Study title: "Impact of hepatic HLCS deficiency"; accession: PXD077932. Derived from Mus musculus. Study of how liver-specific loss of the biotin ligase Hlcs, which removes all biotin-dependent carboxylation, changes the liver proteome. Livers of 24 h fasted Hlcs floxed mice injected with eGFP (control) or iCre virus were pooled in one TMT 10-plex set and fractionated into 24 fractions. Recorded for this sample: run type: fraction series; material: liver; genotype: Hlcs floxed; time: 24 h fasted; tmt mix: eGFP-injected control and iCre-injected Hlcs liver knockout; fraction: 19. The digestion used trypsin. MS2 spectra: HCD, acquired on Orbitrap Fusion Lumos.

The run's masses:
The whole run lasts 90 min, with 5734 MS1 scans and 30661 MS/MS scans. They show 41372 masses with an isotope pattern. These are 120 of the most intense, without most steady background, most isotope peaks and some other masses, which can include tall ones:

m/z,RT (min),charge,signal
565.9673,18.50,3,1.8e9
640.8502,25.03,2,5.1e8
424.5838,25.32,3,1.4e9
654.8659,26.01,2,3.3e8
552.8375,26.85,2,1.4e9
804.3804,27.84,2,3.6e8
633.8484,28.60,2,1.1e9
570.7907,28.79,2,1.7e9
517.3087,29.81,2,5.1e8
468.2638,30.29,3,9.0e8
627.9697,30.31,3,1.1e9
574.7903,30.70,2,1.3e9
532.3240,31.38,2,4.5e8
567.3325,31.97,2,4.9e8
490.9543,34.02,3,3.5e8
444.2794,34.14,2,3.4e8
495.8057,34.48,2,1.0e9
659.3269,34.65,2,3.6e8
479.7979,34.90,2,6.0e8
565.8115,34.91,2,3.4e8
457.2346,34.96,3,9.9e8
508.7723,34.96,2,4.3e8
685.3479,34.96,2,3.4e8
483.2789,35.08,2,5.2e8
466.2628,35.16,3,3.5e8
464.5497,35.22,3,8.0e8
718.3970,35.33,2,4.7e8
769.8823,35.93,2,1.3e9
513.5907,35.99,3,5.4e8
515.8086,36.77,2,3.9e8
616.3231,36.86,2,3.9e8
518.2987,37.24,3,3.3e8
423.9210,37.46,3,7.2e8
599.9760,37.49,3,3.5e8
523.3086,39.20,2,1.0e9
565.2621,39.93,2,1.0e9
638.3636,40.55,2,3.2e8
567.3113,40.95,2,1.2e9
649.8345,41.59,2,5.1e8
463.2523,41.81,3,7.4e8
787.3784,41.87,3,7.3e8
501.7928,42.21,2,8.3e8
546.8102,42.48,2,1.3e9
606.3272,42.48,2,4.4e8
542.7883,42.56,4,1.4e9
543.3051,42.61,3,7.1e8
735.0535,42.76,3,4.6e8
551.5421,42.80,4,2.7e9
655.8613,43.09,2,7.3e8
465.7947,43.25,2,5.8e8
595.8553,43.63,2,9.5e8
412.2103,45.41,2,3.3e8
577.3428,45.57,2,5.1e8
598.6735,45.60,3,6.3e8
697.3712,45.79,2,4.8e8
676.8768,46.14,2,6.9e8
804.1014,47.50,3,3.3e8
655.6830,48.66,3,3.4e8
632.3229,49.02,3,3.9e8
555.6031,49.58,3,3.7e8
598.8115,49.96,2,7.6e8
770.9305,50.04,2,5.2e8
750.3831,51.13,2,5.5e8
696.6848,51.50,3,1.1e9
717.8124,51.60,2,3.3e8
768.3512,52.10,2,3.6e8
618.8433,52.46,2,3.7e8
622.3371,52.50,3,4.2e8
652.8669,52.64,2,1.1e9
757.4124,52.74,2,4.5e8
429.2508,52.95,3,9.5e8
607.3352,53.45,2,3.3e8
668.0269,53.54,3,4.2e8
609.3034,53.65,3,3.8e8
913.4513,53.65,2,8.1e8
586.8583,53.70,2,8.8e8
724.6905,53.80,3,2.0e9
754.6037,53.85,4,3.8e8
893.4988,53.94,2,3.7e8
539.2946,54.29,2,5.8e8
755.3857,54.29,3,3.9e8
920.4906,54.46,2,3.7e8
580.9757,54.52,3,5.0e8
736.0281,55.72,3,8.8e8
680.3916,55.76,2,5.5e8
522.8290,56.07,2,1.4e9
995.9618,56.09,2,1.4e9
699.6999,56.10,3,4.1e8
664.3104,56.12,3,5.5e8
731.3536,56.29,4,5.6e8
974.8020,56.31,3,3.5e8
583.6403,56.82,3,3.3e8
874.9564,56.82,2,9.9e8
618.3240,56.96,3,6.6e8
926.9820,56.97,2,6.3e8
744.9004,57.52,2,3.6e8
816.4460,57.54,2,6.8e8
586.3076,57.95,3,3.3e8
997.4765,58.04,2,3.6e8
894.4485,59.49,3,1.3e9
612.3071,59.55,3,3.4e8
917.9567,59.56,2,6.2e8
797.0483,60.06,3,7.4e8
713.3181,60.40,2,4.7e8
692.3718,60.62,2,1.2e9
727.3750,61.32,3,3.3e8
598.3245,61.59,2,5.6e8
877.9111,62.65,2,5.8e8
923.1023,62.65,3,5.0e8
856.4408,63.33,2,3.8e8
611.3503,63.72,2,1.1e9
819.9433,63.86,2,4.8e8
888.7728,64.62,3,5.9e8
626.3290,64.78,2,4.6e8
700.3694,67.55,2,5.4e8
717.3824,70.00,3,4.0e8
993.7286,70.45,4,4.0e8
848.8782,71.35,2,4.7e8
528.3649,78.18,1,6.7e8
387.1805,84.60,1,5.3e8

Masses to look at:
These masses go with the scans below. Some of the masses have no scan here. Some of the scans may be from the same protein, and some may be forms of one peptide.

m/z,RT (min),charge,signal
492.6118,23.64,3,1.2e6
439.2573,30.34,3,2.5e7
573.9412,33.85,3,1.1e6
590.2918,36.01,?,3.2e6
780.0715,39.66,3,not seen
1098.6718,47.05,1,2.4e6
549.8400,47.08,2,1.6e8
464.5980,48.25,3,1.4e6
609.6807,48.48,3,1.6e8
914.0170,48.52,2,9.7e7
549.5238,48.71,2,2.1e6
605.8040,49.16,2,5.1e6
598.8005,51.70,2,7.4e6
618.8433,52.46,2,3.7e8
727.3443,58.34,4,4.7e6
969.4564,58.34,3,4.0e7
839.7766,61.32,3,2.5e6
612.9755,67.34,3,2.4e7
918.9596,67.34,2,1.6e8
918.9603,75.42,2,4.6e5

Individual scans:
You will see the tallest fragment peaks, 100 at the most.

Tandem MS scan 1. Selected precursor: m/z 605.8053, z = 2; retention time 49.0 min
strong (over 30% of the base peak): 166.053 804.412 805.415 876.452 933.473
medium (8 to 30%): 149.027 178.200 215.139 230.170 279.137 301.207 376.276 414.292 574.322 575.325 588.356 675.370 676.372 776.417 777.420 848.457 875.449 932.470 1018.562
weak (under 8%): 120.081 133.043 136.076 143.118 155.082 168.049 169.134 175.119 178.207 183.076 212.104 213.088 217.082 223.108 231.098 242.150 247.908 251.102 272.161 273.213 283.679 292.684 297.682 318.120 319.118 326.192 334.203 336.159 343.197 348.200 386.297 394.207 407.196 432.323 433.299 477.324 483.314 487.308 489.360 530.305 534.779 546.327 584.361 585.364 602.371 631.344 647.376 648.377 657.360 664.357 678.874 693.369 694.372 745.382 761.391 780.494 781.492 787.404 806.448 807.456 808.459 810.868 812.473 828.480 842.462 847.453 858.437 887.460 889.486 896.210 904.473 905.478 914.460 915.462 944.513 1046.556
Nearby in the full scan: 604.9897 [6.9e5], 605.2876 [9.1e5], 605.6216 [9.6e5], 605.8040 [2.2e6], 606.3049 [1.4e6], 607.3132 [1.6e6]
Matches:
* [+229.1629]-AIC[+57.0215]TEAGLM[+15.9949] (confidence 0.99)
Source protein: 26S proteasome regulatory subunit 4 (Psmc1, P62192)
Identified fragments:
ion	m/z
immonium C(cam)	133.043
y1	166.053
y2-CH4SO	215.139
cleaved tag	230.170
int(AGL)	242.150
y3-CH4SO	272.161
a1	273.213
y2	279.137
b1	301.207
y3	336.159
y4-CH4SO	343.197
a2	386.297
y4	407.196
b2	414.292
a3	546.327
b3	574.322
a4	647.376
b4-H2O	657.360
b4	675.370
a5	776.417
b5	804.412
a6	847.453
b6	875.449
a7	904.473
b7-H2O	914.460
b7	932.470

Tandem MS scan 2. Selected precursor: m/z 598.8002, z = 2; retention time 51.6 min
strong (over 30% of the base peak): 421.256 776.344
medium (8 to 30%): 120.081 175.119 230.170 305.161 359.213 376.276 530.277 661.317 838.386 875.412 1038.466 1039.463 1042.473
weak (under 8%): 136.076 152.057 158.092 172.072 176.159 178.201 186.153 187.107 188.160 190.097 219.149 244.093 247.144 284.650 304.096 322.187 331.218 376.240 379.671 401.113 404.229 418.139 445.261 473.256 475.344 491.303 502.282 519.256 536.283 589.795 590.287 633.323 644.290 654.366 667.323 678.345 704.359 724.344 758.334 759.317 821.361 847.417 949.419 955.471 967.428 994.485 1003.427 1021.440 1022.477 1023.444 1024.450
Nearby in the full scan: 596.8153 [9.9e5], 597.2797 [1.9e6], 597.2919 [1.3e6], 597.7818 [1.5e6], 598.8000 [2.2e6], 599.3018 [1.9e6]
Matches:
* [+229.1629]-ENGMDVFR (confidence 0.99)
Source protein: Pyruvate carboxylase, mitochondrial (Pc, Q05920)
Identified fragments:
ion	m/z
immonium F	120.081
y1-NH3	158.092
int(NG)	172.072
y1	175.119
int(VF-CO)	219.149
cleaved tag	230.170
int(VF)	247.144
int(GMD)	304.096
y2-NH3	305.161
y2	322.187
a1	331.218
b1	359.213
y3-NH3	404.229
int(NGMD)	418.139
y3	421.256
a2	445.261
b2	473.256
a3	502.282
y4-NH3	519.256
b3	530.277
y4	536.283
p-H2O++	589.795
p-NH3++	590.287
a4	633.323
b4-NH3	644.290
b4	661.317
y5	667.323
y6	724.344
b5-H2O	758.334
b5-NH3	759.317
b5	776.344
y7-NH3	821.361
y7	838.386
a6	847.417
b6	875.412
a7	994.485
b7	1022.477

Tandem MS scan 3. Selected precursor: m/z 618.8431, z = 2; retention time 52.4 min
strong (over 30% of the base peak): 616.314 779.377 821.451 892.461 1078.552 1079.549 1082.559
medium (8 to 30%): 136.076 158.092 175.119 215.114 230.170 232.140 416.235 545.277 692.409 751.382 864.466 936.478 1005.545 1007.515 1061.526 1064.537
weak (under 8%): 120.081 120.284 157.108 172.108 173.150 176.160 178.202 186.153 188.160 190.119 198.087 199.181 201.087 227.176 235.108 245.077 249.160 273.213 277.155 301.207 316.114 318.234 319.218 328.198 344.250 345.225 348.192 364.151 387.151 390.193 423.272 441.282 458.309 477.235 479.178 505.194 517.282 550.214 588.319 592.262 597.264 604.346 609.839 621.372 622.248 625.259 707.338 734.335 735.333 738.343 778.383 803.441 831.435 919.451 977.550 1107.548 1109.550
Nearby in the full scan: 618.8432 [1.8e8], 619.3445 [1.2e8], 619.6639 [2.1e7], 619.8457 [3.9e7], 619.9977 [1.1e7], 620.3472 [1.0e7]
Matches:
* [+229.1629]-ADEAYLIGR (confidence 0.99)
Source protein: Pyruvate carboxylase, mitochondrial (Pc, Q05920)
Identified fragments:
ion	m/z
immonium Y	136.076
y1-H2O	157.108
y1-NH3	158.092
y1	175.119
int(LI-CO)	199.181
int(EA)	201.087
y2-NH3	215.114
int(LI)	227.176
cleaved tag	230.170
y2	232.140
int(AY)	235.108
int(DE)	245.077
int(YL-CO)	249.160
a1	273.213
int(YL)	277.155
b1	301.207
int(DEA)	316.114
y3-NH3	328.198
y3	345.225
int(AYL)	348.192
int(EAY)	364.151
b2	416.235
y4-NH3	441.282
y4	458.309
int(EAYL)	477.235
int(DEAY)	479.178
a3	517.282
b3	545.277
a4	588.319
y5-NH3	604.346
p-H2O++	609.839
b4	616.314
y5	621.372
y6	692.409
a5	751.382
b5	779.377
y7-H2O	803.441
y7	821.451
a6	864.466
b6	892.461
y8-NH3	919.451
y8	936.478
a7	977.550
b7	1005.545

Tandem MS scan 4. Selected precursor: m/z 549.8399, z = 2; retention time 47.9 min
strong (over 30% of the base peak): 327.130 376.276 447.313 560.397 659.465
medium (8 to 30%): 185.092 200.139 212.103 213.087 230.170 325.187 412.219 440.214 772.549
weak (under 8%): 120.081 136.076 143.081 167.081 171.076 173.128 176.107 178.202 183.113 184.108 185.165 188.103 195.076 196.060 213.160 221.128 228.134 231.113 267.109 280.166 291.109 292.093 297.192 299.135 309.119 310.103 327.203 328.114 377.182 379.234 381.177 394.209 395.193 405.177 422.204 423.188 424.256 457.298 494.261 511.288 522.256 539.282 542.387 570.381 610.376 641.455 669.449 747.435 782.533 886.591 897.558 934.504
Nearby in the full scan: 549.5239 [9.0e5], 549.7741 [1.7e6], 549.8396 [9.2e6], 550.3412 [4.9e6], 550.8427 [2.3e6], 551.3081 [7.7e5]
Matches:
* DPNIVIAK[+229.1629] (confidence 0.99)
Source protein: Protein disulfide-isomerase A3 (Pdia3, P27773)
Identified fragments:
ion	m/z
int(PN-CO)	184.108
a2	185.092
int(IV-CO)	185.165
b2-H2O	195.076
int(NI-CO)	200.139
int(PN)	212.103
b2	213.087
int(IV)	213.160
int(NI)	228.134
cleaved tag	230.170
a3	299.135
b3-H2O	309.119
b3-NH3	310.103
int(PNI)	325.187
b3	327.130
int(NIV)	327.203
y1	376.276
a4	412.219
b4-H2O	422.204
b4-NH3	423.188
int(PNIV)	424.256
b4	440.214
y2	447.313
a5	511.288
b5-NH3	522.256
b5	539.282
y3-H2O	542.387
y3	560.397
y4-H2O	641.455
y4	659.465
y5	772.549
y6	886.591

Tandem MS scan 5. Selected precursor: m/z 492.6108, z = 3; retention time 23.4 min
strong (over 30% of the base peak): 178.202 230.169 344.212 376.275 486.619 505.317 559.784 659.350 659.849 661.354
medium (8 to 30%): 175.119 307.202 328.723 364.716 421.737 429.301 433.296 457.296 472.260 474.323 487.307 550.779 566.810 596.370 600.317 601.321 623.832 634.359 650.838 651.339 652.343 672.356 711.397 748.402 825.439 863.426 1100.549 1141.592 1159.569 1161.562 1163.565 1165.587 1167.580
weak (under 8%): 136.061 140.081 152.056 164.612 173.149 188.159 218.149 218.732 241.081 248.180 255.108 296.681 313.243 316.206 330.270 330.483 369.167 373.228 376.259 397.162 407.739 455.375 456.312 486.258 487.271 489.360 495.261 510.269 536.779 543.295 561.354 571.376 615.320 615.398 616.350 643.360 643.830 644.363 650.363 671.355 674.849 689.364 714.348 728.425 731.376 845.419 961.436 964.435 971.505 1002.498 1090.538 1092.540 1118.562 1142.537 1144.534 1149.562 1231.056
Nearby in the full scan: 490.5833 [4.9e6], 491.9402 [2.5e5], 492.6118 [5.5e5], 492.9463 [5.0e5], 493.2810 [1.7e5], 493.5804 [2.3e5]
Matches:
* [+229.1629]-NIRDNEEK[+229.1629] (confidence 0.99)
Source protein: Transportin-1 (Tnpo1, Q8BFY9) (or a close relative)
Identified fragments:
ion	m/z
cleaved tag	230.169
b3++	307.202
b1	344.212
b4++	364.716
y1	376.275
b5++	421.737
a2	429.301
b2	457.296
b6++	486.258
y2-H2O	487.307
y2	505.317
y6++	510.269
b7++	550.779
y7++	566.810
b3-NH3	596.370
y3-H2O	616.350
y3	634.359
b4-NH3	711.397
b4	728.425
y4-NH3	731.376
y4	748.402
b5-NH3	825.439
y5-H2O	845.419
y5	863.426
b6	971.505
y6-NH3	1002.498
b7	1100.549

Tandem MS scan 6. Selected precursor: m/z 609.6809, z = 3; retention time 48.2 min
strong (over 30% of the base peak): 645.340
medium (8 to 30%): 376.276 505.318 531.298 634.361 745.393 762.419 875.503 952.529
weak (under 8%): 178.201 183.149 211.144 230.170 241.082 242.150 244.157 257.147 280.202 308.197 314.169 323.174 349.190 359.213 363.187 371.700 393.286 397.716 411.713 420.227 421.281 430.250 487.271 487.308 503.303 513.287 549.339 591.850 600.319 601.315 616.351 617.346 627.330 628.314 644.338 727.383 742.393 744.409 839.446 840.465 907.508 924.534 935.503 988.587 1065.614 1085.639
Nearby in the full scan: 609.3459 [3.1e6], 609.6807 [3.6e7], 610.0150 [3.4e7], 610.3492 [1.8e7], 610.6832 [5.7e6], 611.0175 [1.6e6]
Matches:
* [+229.1629]-EATNPPIIQEEK[+229.1629] (confidence 0.99)
Source protein: Protein disulfide-isomerase A3 (Pdia3, P27773)
Identified fragments:
ion	m/z
int(PI-CO)	183.149
int(PI)	211.144
cleaved tag	230.170
int(IQ)	242.150
y2-H2O++	244.157
int(PPI)	308.197
b1	359.213
y1	376.276
int(PPII)	421.281
b2	430.250
y2-H2O	487.308
a3	503.303
y2	505.318
b3-H2O	513.287
b3	531.298
int(PPIIQ)	549.339
y8++	591.850
y3-H2O	616.351
a4	617.346
b4-H2O	627.330
b4-NH3	628.314
y3	634.361
b4	645.340
b5	742.393
y4-H2O	744.409
y4-NH3	745.393
y4	762.419
b6	839.446
y5	875.503
a7	924.534
b7-NH3	935.503
b7	952.529
y6	988.587
b8	1065.614
y7	1085.639

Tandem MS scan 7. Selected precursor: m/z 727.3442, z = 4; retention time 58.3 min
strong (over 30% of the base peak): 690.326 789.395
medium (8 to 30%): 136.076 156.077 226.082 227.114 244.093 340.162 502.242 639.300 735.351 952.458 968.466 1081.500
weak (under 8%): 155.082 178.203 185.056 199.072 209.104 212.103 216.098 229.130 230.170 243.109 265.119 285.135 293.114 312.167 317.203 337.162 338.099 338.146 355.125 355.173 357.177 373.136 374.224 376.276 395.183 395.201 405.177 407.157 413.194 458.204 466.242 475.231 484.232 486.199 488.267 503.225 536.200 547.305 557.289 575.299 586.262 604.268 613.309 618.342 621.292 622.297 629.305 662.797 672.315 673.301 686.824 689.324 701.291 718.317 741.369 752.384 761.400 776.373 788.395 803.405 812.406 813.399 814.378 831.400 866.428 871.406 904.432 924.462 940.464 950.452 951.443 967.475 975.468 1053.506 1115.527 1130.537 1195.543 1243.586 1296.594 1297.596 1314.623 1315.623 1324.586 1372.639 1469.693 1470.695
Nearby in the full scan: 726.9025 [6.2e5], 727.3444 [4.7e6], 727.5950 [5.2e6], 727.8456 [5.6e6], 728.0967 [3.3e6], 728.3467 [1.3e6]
Matches:
* [+229.1629]-SGNSDVYENEIPGGQYTNLHFQAH (confidence 0.99)
Source protein: Pyruvate carboxylase, mitochondrial (Pc, Q05920)
Identified fragments:
ion	m/z
immonium Y	136.076
int(PG)	155.082
y1	156.077
y2-H2O	209.104
int(PGG)	212.103
int(TN)	216.098
int(EN-H2O)	226.082
y2	227.114
cleaved tag	230.170
y4-NH3++	243.109
int(EN)	244.093
int(YT)	265.119
int(HF)	285.135
int(YE)	293.114
b1	317.203
y3-H2O	337.162
y3-NH3	338.146
int(PGGQ)	340.162
int(ENE-H2O)	355.125
y3	355.173
int(NEI)	357.177
int(ENE)	373.136
b2	374.224
int(YEN)	407.157
int(HFQ)	413.194
int(TNLH)	466.242
y8-H2O++	475.231
y4-H2O	484.232
b3	488.267
y4	502.242
int(PGGQY)	503.225
int(YENE)	536.200
a4	547.305
b4-H2O	557.289
b4	575.299
y10-NH3++	621.292
y5	639.300
b5-H2O	672.315
b5-NH3	673.301
y12++	686.824
b5	690.326
y13++	735.351
y6	752.384
a6	761.400
b6	789.395
y7	866.428
y16-H2O++	904.432
a7	924.462
y8-NH3	950.452
b7	952.458
y8	967.475
a8	1053.506
b8	1081.500
y9	1130.537
b9	1195.543
a10	1296.594
a10 isotope	1297.596
y11	1315.623
b10	1324.586
y12	1372.639
y13	1469.693
y13 isotope	1470.695

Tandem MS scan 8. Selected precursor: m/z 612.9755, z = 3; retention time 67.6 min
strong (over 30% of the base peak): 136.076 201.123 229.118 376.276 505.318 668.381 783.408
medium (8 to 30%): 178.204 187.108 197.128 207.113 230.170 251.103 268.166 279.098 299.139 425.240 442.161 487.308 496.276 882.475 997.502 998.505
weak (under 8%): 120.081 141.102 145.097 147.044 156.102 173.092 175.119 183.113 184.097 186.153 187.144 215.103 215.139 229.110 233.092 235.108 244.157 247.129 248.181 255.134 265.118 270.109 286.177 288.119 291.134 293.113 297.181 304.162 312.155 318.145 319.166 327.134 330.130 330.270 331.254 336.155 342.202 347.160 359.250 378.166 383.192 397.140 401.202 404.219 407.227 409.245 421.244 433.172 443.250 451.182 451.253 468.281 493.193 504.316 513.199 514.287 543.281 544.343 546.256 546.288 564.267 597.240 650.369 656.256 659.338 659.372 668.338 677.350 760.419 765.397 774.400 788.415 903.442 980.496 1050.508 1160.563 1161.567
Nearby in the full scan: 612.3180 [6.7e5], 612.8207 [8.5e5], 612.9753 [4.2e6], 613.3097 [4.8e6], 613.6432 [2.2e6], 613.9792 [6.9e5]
Matches:
* DLLTAYYDVDYEK[+229.1629] (confidence 0.99)
Source protein: Protein disulfide-isomerase A3 (Pdia3, P27773)
Identified fragments:
ion	m/z
immonium Y	136.076
int(TA-CO)	145.097
int(TA)	173.092
int(DV-CO)	187.108
int(LT-CO)	187.144
int(LT-H2O)	197.128
a2	201.123
int(AY-CO)	207.113
int(DV)	215.103
int(LT)	215.139
b2	229.118
cleaved tag	230.170
int(AY)	235.108
y2-H2O++	244.157
int(YD-CO)	251.103
int(YE-CO)	265.118
int(LTA-H2O)	268.166
int(YD)	279.098
int(LTA)	286.177
int(YE)	293.113
int(YY-CO)	299.139
int(TAY-H2O)	318.145
int(YY)	327.134
int(DVD)	330.130
int(TAY)	336.155
b3	342.202
y1-NH3	359.250
y1	376.276
int(YDV)	378.166
b4-H2O	425.240
int(YYD)	442.161
b4	443.250
y2-H2O	487.308
int(YDVD)	493.193
b5-H2O	496.276
y2	505.318
int(AYYD)	513.199
b5	514.287
y3-H2O	650.369
b6-H2O	659.338
y3	668.381
b6	677.350
y4-H2O	765.397
y4	783.408
y5	882.475
y6	997.502
y6 isotope	998.505
y7	1160.563

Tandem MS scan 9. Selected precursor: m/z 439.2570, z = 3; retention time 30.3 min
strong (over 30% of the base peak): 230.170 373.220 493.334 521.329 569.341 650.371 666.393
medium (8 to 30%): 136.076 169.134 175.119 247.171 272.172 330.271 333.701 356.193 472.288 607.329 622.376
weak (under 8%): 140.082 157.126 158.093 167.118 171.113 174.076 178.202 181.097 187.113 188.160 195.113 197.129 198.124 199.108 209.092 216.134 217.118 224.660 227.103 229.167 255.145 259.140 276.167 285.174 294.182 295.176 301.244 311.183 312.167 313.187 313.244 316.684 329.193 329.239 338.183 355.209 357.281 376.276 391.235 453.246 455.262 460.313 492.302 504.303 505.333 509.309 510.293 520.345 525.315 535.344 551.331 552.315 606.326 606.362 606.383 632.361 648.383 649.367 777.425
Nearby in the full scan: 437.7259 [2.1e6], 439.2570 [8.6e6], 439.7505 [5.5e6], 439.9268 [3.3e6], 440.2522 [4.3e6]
Matches:
* K[+229.1629]YEPPVPTR (confidence 0.55)
* [+229.1629]-KYEPPVPTR (confidence 0.40)
These differ only in where the modification sits.
Source protein: 26S proteasome regulatory subunit 4 (Psmc1, P62192)
Identified fragments, assuming the first:
ion	m/z
immonium Y	136.076
y1-NH3	158.093
int(PP-CO)	167.118
int(PV-CO)	169.134
int(PT-CO)	171.113
y1	175.119
int(PT-H2O)	181.097
y3++	187.113
int(PP)	195.113
int(PV)	197.129
int(PT)	199.108
int(EP-H2O)	209.092
int(EP)	227.103
cleaved tag	230.170
y2-NH3	259.140
y2	276.167
y5++	285.174
int(PPV)	294.182
b3-H2O++	316.684
a1	330.271
y6++	333.701
y3-H2O	355.209
y3-NH3	356.193
y3	373.220
int(PPVP)	391.235
y4-NH3	455.262
y4	472.288
a2	493.334
b2-NH3	504.303
b2	521.329
y5-H2O	551.331
y5-NH3	552.315
y5	569.341
a3	622.376
b3-H2O	632.361
y6-H2O	648.383
y6-NH3	649.367
b3	650.371
y6	666.393
y7-H2O	777.425

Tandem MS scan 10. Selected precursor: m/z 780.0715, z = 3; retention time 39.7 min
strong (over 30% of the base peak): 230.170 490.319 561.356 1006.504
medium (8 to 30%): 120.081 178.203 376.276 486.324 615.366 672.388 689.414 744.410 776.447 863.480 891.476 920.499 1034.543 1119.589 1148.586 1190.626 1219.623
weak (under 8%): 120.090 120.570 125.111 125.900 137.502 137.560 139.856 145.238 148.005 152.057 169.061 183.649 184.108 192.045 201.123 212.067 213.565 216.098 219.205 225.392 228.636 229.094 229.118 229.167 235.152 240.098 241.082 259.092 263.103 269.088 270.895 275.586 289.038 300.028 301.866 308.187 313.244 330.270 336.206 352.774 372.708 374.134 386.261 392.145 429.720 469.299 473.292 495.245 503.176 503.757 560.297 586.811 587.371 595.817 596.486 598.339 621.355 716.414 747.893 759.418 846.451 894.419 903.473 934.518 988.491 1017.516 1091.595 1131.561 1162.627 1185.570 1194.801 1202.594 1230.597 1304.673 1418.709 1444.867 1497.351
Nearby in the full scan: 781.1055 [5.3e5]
Matches:
* K[+229.1629]QEEFDIANNGSSQANK[+229.1629] (confidence 0.55)
* [+229.1629]-KQEEFDIANNGSSQANK[+229.1629] (confidence 0.45)
These differ only in where the modification sits.
Source protein: Tripeptidyl-peptidase 2 (Tpp2, Q64514)
Identified fragments, assuming the first:
ion	m/z
immonium F	120.081
int(DI-CO)	201.123
int(SQ)	216.098
int(NN)	229.094
int(DI)	229.118
cleaved tag	230.170
b2-NH3++	235.152
int(EE-H2O)	241.082
int(EE)	259.092
int(FD)	263.103
b3++	308.187
a1	330.270
b4++	372.708
int(EFD-H2O)	374.134
y1	376.276
int(EFD)	392.145
b2-NH3	469.299
y2-NH3	473.292
b2	486.324
y2	490.319
b6-NH3++	495.245
b6++	503.757
b7++	560.297
y3	561.356
b8-H2O++	586.811
a3	587.371
b8++	595.817
b3-NH3	598.339
b3	615.366
y4-NH3	672.388
y4	689.414
a4	716.414
b4	744.410
y5-NH3	759.418
y5	776.447
y6-NH3	846.451
y6	863.480
b5	891.476
y7-NH3	903.473
y7	920.499
b6-H2O	988.491
b6	1006.504
y8-NH3	1017.516
y8	1034.543
a7	1091.595
b7	1119.589
y9-NH3	1131.561
y9	1148.586
a8	1162.627
b8	1190.626
y10-NH3	1202.594
y10	1219.623
b9	1304.673
b10	1418.709

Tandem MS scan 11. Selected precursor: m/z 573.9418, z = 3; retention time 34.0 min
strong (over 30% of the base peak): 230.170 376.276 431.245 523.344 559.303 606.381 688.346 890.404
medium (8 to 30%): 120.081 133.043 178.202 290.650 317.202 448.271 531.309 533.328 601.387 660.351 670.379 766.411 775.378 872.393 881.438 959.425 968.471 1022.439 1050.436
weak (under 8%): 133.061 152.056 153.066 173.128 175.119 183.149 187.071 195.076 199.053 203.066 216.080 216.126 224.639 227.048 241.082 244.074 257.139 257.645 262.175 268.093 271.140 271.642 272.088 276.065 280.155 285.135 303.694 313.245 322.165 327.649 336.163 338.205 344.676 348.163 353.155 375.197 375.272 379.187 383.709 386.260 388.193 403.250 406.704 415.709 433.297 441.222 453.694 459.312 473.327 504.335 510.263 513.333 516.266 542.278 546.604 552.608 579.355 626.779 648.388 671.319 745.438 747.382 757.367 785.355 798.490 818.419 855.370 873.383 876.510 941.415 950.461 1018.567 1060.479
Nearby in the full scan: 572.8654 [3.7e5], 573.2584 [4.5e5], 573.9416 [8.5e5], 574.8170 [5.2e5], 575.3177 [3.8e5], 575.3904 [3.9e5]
Matches:
* [+229.1629]-SNQESDC[+57.0215]M[+15.9949]FK[+229.1629] (confidence 0.99)
Source protein: Glycerol-3-phosphate phosphatase (Pgp, Q8CHP8)
Identified fragments:
ion	m/z
immonium F	120.081
immonium C(cam)	133.043
int(SD)	203.066
cleaved tag	230.170
y2++	262.175
int(DC[+57.0215])	276.065
b1	317.202
y1	376.276
y4-CH4SO++	383.709
a2	403.250
y4++	415.709
b2	431.245
y2	523.344
a3	531.309
b3-NH3	542.278
p-CH4SO+++	552.608
b3	559.303
y3-CH4SO	606.381
a4	660.351
y3	670.379
b4-NH3	671.319
b4	688.346
a5	747.382
b5-H2O	757.367
y4-CH4SO	766.411
b5	775.378
b6-H2O	872.393
b6-NH3	873.383
y5-CH4SO	881.438
b6	890.404
y6-CH4SO	968.471
a7	1022.439
b7	1050.436

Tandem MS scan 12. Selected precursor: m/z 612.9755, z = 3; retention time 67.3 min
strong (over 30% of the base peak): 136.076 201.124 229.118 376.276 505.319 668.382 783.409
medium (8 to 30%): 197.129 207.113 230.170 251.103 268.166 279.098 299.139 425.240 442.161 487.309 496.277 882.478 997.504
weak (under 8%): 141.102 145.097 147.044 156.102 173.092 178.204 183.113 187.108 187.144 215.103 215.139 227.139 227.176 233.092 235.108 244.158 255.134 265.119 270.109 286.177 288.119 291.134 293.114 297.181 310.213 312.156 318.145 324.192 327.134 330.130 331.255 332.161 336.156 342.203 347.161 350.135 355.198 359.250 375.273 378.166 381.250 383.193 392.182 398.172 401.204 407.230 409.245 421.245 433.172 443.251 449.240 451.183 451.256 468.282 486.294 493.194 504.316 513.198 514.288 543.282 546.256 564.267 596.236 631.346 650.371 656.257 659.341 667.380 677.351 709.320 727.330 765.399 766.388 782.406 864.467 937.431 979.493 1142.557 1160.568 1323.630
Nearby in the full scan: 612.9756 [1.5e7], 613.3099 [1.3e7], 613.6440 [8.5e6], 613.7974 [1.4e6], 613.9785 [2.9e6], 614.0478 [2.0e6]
Same precursor as scan 8 and at about the same time. The peaks in common include that scan's b6, y1, y2, y3, y4, y5, y6 and y7.
Matches:
* DLLTAYYDVDYEK[+229.1629] (confidence 0.99)
Source protein: Protein disulfide-isomerase A3 (Pdia3, P27773)
Identified fragments:
ion	m/z
immonium Y	136.076
int(TA-CO)	145.097
int(TA)	173.092
int(DV-CO)	187.108
int(LT-CO)	187.144
int(LT-H2O)	197.129
a2	201.124
int(AY-CO)	207.113
int(DV)	215.103
int(LT)	215.139
int(LL)	227.176
b2	229.118
cleaved tag	230.170
int(AY)	235.108
y2-H2O++	244.158
int(YD-CO)	251.103
int(YE-CO)	265.119
int(LTA-H2O)	268.166
int(YD)	279.098
int(LTA)	286.177
int(YE)	293.114
int(YY-CO)	299.139
int(TAY-H2O)	318.145
b3-H2O	324.192
int(YY)	327.134
int(DVD)	330.130
int(TAY)	336.156
b3	342.203
y1-NH3	359.250
y1	376.276
int(YDV)	378.166
int(AYY)	398.172
b4-H2O	425.240
int(YYD)	442.161
b4	443.251
int(LTAY)	449.240
a5	486.294
y2-H2O	487.309
int(YDVD)	493.194
b5-H2O	496.277
y2	505.319
int(AYYD)	513.198
b5	514.288
y3-H2O	650.371
b6-H2O	659.341
y3	668.382
b6	677.351
y4-H2O	765.399
y4-NH3	766.388
y4	783.409
y5-H2O	864.467
y5	882.478
b8-H2O	937.431
y6-H2O	979.493
y6	997.504
y7-H2O	1142.557
y7	1160.568
y8	1323.630

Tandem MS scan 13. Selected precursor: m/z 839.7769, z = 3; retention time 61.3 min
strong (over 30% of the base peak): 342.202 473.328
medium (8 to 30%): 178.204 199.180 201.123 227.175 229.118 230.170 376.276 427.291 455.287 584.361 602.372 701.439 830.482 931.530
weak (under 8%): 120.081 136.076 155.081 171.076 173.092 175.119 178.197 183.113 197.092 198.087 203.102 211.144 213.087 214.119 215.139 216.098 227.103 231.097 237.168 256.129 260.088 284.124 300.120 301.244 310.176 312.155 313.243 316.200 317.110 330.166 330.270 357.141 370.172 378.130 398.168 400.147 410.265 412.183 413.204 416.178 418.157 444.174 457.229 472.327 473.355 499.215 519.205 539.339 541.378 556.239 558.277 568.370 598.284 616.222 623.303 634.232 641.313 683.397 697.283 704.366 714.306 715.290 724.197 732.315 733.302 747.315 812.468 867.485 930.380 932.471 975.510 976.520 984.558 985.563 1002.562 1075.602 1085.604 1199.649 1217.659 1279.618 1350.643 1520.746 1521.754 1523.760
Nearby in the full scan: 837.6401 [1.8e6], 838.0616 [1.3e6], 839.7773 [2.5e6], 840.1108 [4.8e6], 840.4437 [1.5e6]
Matches:
* IIDIIDTTGSGDVNTATEVEPK[+229.1629] (confidence 0.99)
Source protein: Tripeptidyl-peptidase 2 (Tpp2, Q64514)
Identified fragments:
ion	m/z
int(TA-H2O)	155.081
int(TA)	173.092
int(NT-H2O)	198.087
a2	199.180
int(ID-CO)	201.123
int(TT)	203.102
int(TE-H2O)	213.087
int(VN)	214.119
int(NT)	216.098
int(EP)	227.103
b2	227.175
int(ID)	229.118
cleaved tag	230.170
int(TE)	231.097
y2++	237.168
int(SGD)	260.088
int(IDT-H2O)	312.155
int(GSGD)	317.110
int(IDT)	330.166
b3	342.202
y1	376.276
a4	427.291
b4	455.287
int(DIID)	457.229
y2	473.328
b5	568.370
y3-H2O	584.361
y3	602.372
b6	683.397
y4	701.439
y5-H2O	812.468
y5	830.482
b8-H2O	867.485
y6	931.530
y7-H2O	984.558
y7-H2O isotope	985.563
y7	1002.562
y8-H2O	1085.604
y9-H2O	1199.649
y9	1217.659

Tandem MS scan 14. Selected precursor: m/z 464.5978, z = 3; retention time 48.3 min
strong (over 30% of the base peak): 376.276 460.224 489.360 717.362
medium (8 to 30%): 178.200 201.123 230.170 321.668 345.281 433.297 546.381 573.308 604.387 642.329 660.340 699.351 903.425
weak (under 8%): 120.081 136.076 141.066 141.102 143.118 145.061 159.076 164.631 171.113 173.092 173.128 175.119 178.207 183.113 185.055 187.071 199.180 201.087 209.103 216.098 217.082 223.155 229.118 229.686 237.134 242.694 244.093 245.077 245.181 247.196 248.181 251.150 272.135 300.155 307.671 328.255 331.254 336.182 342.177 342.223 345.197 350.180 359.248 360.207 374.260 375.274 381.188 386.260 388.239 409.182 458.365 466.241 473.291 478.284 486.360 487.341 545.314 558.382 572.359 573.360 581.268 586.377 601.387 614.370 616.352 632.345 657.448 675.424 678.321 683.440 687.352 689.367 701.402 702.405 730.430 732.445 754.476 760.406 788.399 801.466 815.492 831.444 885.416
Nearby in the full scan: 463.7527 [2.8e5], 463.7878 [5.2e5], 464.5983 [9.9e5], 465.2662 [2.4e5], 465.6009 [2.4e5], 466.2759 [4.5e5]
Matches:
* [+229.1629]-DDLSGADIK[+229.1629] (confidence 0.99)
Source protein: 26S proteasome regulatory subunit 4 (Psmc1, P62192)
Identified fragments:
ion	m/z
int(SG)	145.061
int(AD-CO)	159.076
int(LS-CO)	173.128
int(LS-H2O)	183.113
int(AD)	187.071
int(LS)	201.123
int(SGA)	216.098
int(DL)	229.118
cleaved tag	230.170
int(GAD)	244.093
y2++	245.181
int(ADI)	300.155
b1	345.197
y1-NH3	359.248
y1	376.276
b2	460.224
y2	489.360
a3	545.314
b3	573.308
y3-H2O	586.377
y3	604.387
a4	632.345
b4-H2O	642.329
b4	660.340
y4	675.424
a5	689.367
b5-H2O	699.351
b5	717.362
y5	732.445
a6	760.406
b6	788.399
y6-H2O	801.466
b7-H2O	885.416
b7	903.425

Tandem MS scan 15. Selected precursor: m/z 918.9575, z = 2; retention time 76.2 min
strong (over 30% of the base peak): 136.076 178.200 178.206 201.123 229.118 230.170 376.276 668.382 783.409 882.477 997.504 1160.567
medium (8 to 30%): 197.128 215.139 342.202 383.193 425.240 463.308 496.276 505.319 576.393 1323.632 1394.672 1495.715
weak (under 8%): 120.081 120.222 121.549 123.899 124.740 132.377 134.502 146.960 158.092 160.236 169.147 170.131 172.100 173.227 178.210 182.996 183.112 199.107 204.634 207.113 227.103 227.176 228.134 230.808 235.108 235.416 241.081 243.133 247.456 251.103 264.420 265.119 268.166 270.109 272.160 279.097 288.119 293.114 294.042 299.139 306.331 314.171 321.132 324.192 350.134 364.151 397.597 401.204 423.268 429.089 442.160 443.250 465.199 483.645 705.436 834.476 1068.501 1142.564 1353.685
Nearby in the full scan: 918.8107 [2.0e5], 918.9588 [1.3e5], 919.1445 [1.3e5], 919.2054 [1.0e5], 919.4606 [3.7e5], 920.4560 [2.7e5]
Same neutral mass as scan 8, at another charge, but 9 min later. The peaks in common include scan 8's b4, y1, y2, y3, y4, y5, y6 and y7.
Matches:
* DLLTAYYDVDYEK[+229.1629] (confidence 0.99)
Source protein: Protein disulfide-isomerase A3 (Pdia3, P27773)
Identified fragments:
ion	m/z
immonium Y	136.076
int(LT-H2O)	197.128
a2	201.123
int(AY-CO)	207.113
int(LT)	215.139
int(LL)	227.176
b2	229.118
cleaved tag	230.170
int(AY)	235.108
int(YD-CO)	251.103
int(YE-CO)	265.119
int(YD)	279.097
int(YE)	293.114
b3-H2O	324.192
b3	342.202
y1	376.276
b4-H2O	425.240
int(YYD)	442.160
b4	443.250
b5-H2O	496.276
y2	505.319
y3	668.382
y4	783.409
y5	882.477
y6	997.504
y7-H2O	1142.564
y7	1160.567
y8	1323.632
y9	1394.672
y10	1495.715

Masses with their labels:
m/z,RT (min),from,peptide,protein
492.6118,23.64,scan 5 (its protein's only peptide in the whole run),[+229.1629]-NIRDNEEK[+229.1629],Tnpo1 (or a close relative) (rests on one peptide)
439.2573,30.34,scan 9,K[+229.1629]YEPPVPTR (site uncertain),Psmc1
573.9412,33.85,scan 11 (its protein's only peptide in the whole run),[+229.1629]-SNQESDC[+57.0215]M[+15.9949]FK[+229.1629],Pgp (rests on one peptide)
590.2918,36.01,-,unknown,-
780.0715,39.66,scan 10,K[+229.1629]QEEFDIANNGSSQANK[+229.1629] (site uncertain),Tpp2
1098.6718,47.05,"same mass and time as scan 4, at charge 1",DPNIVIAK[+229.1629],Pdia3
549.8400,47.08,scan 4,DPNIVIAK[+229.1629],Pdia3
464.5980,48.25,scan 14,[+229.1629]-DDLSGADIK[+229.1629],Psmc1
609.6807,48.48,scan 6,[+229.1629]-EATNPPIIQEEK[+229.1629],Pdia3
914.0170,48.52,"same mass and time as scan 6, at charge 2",[+229.1629]-EATNPPIIQEEK[+229.1629],Pdia3
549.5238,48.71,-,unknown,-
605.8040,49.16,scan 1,[+229.1629]-AIC[+57.0215]TEAGLM[+15.9949],Psmc1
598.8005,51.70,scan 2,[+229.1629]-ENGMDVFR,Pc
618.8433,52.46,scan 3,[+229.1629]-ADEAYLIGR,Pc
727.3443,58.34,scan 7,[+229.1629]-SGNSDVYENEIPGGQYTNLHFQAH,Pc
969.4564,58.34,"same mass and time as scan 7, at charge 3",[+229.1629]-SGNSDVYENEIPGGQYTNLHFQAH,Pc
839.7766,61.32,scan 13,IIDIIDTTGSGDVNTATEVEPK[+229.1629],Tpp2
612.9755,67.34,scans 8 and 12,DLLTAYYDVDYEK[+229.1629],Pdia3
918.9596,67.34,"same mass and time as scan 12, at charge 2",DLLTAYYDVDYEK[+229.1629],Pdia3
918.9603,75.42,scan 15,DLLTAYYDVDYEK[+229.1629],Pdia3

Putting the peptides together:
- Scans 1, 9 and 14: 3 peptides of 26S proteasome regulatory subunit 4 (Psmc1, P62192). These scans cover residues 24-32 and 388-405 of its 440 residues.
- Scans 2, 3 and 7: 3 peptides of Pyruvate carboxylase, mitochondrial (Pc, Q05920). These scans cover residues 80-88, 668-675 and 856-879 of its 1178 residues.
- Scans 4, 6, 8, 12 and 15: 3 peptides of Protein disulfide-isomerase A3 (Pdia3, P27773). These scans cover residues 259-271, 426-433 and 483-494 of its 505 residues.
- Scans 10 and 13: 2 peptides of Tripeptidyl-peptidase 2 (Tpp2, Q64514). These scans cover residues 64-85 and 152-168 of its 1262 residues.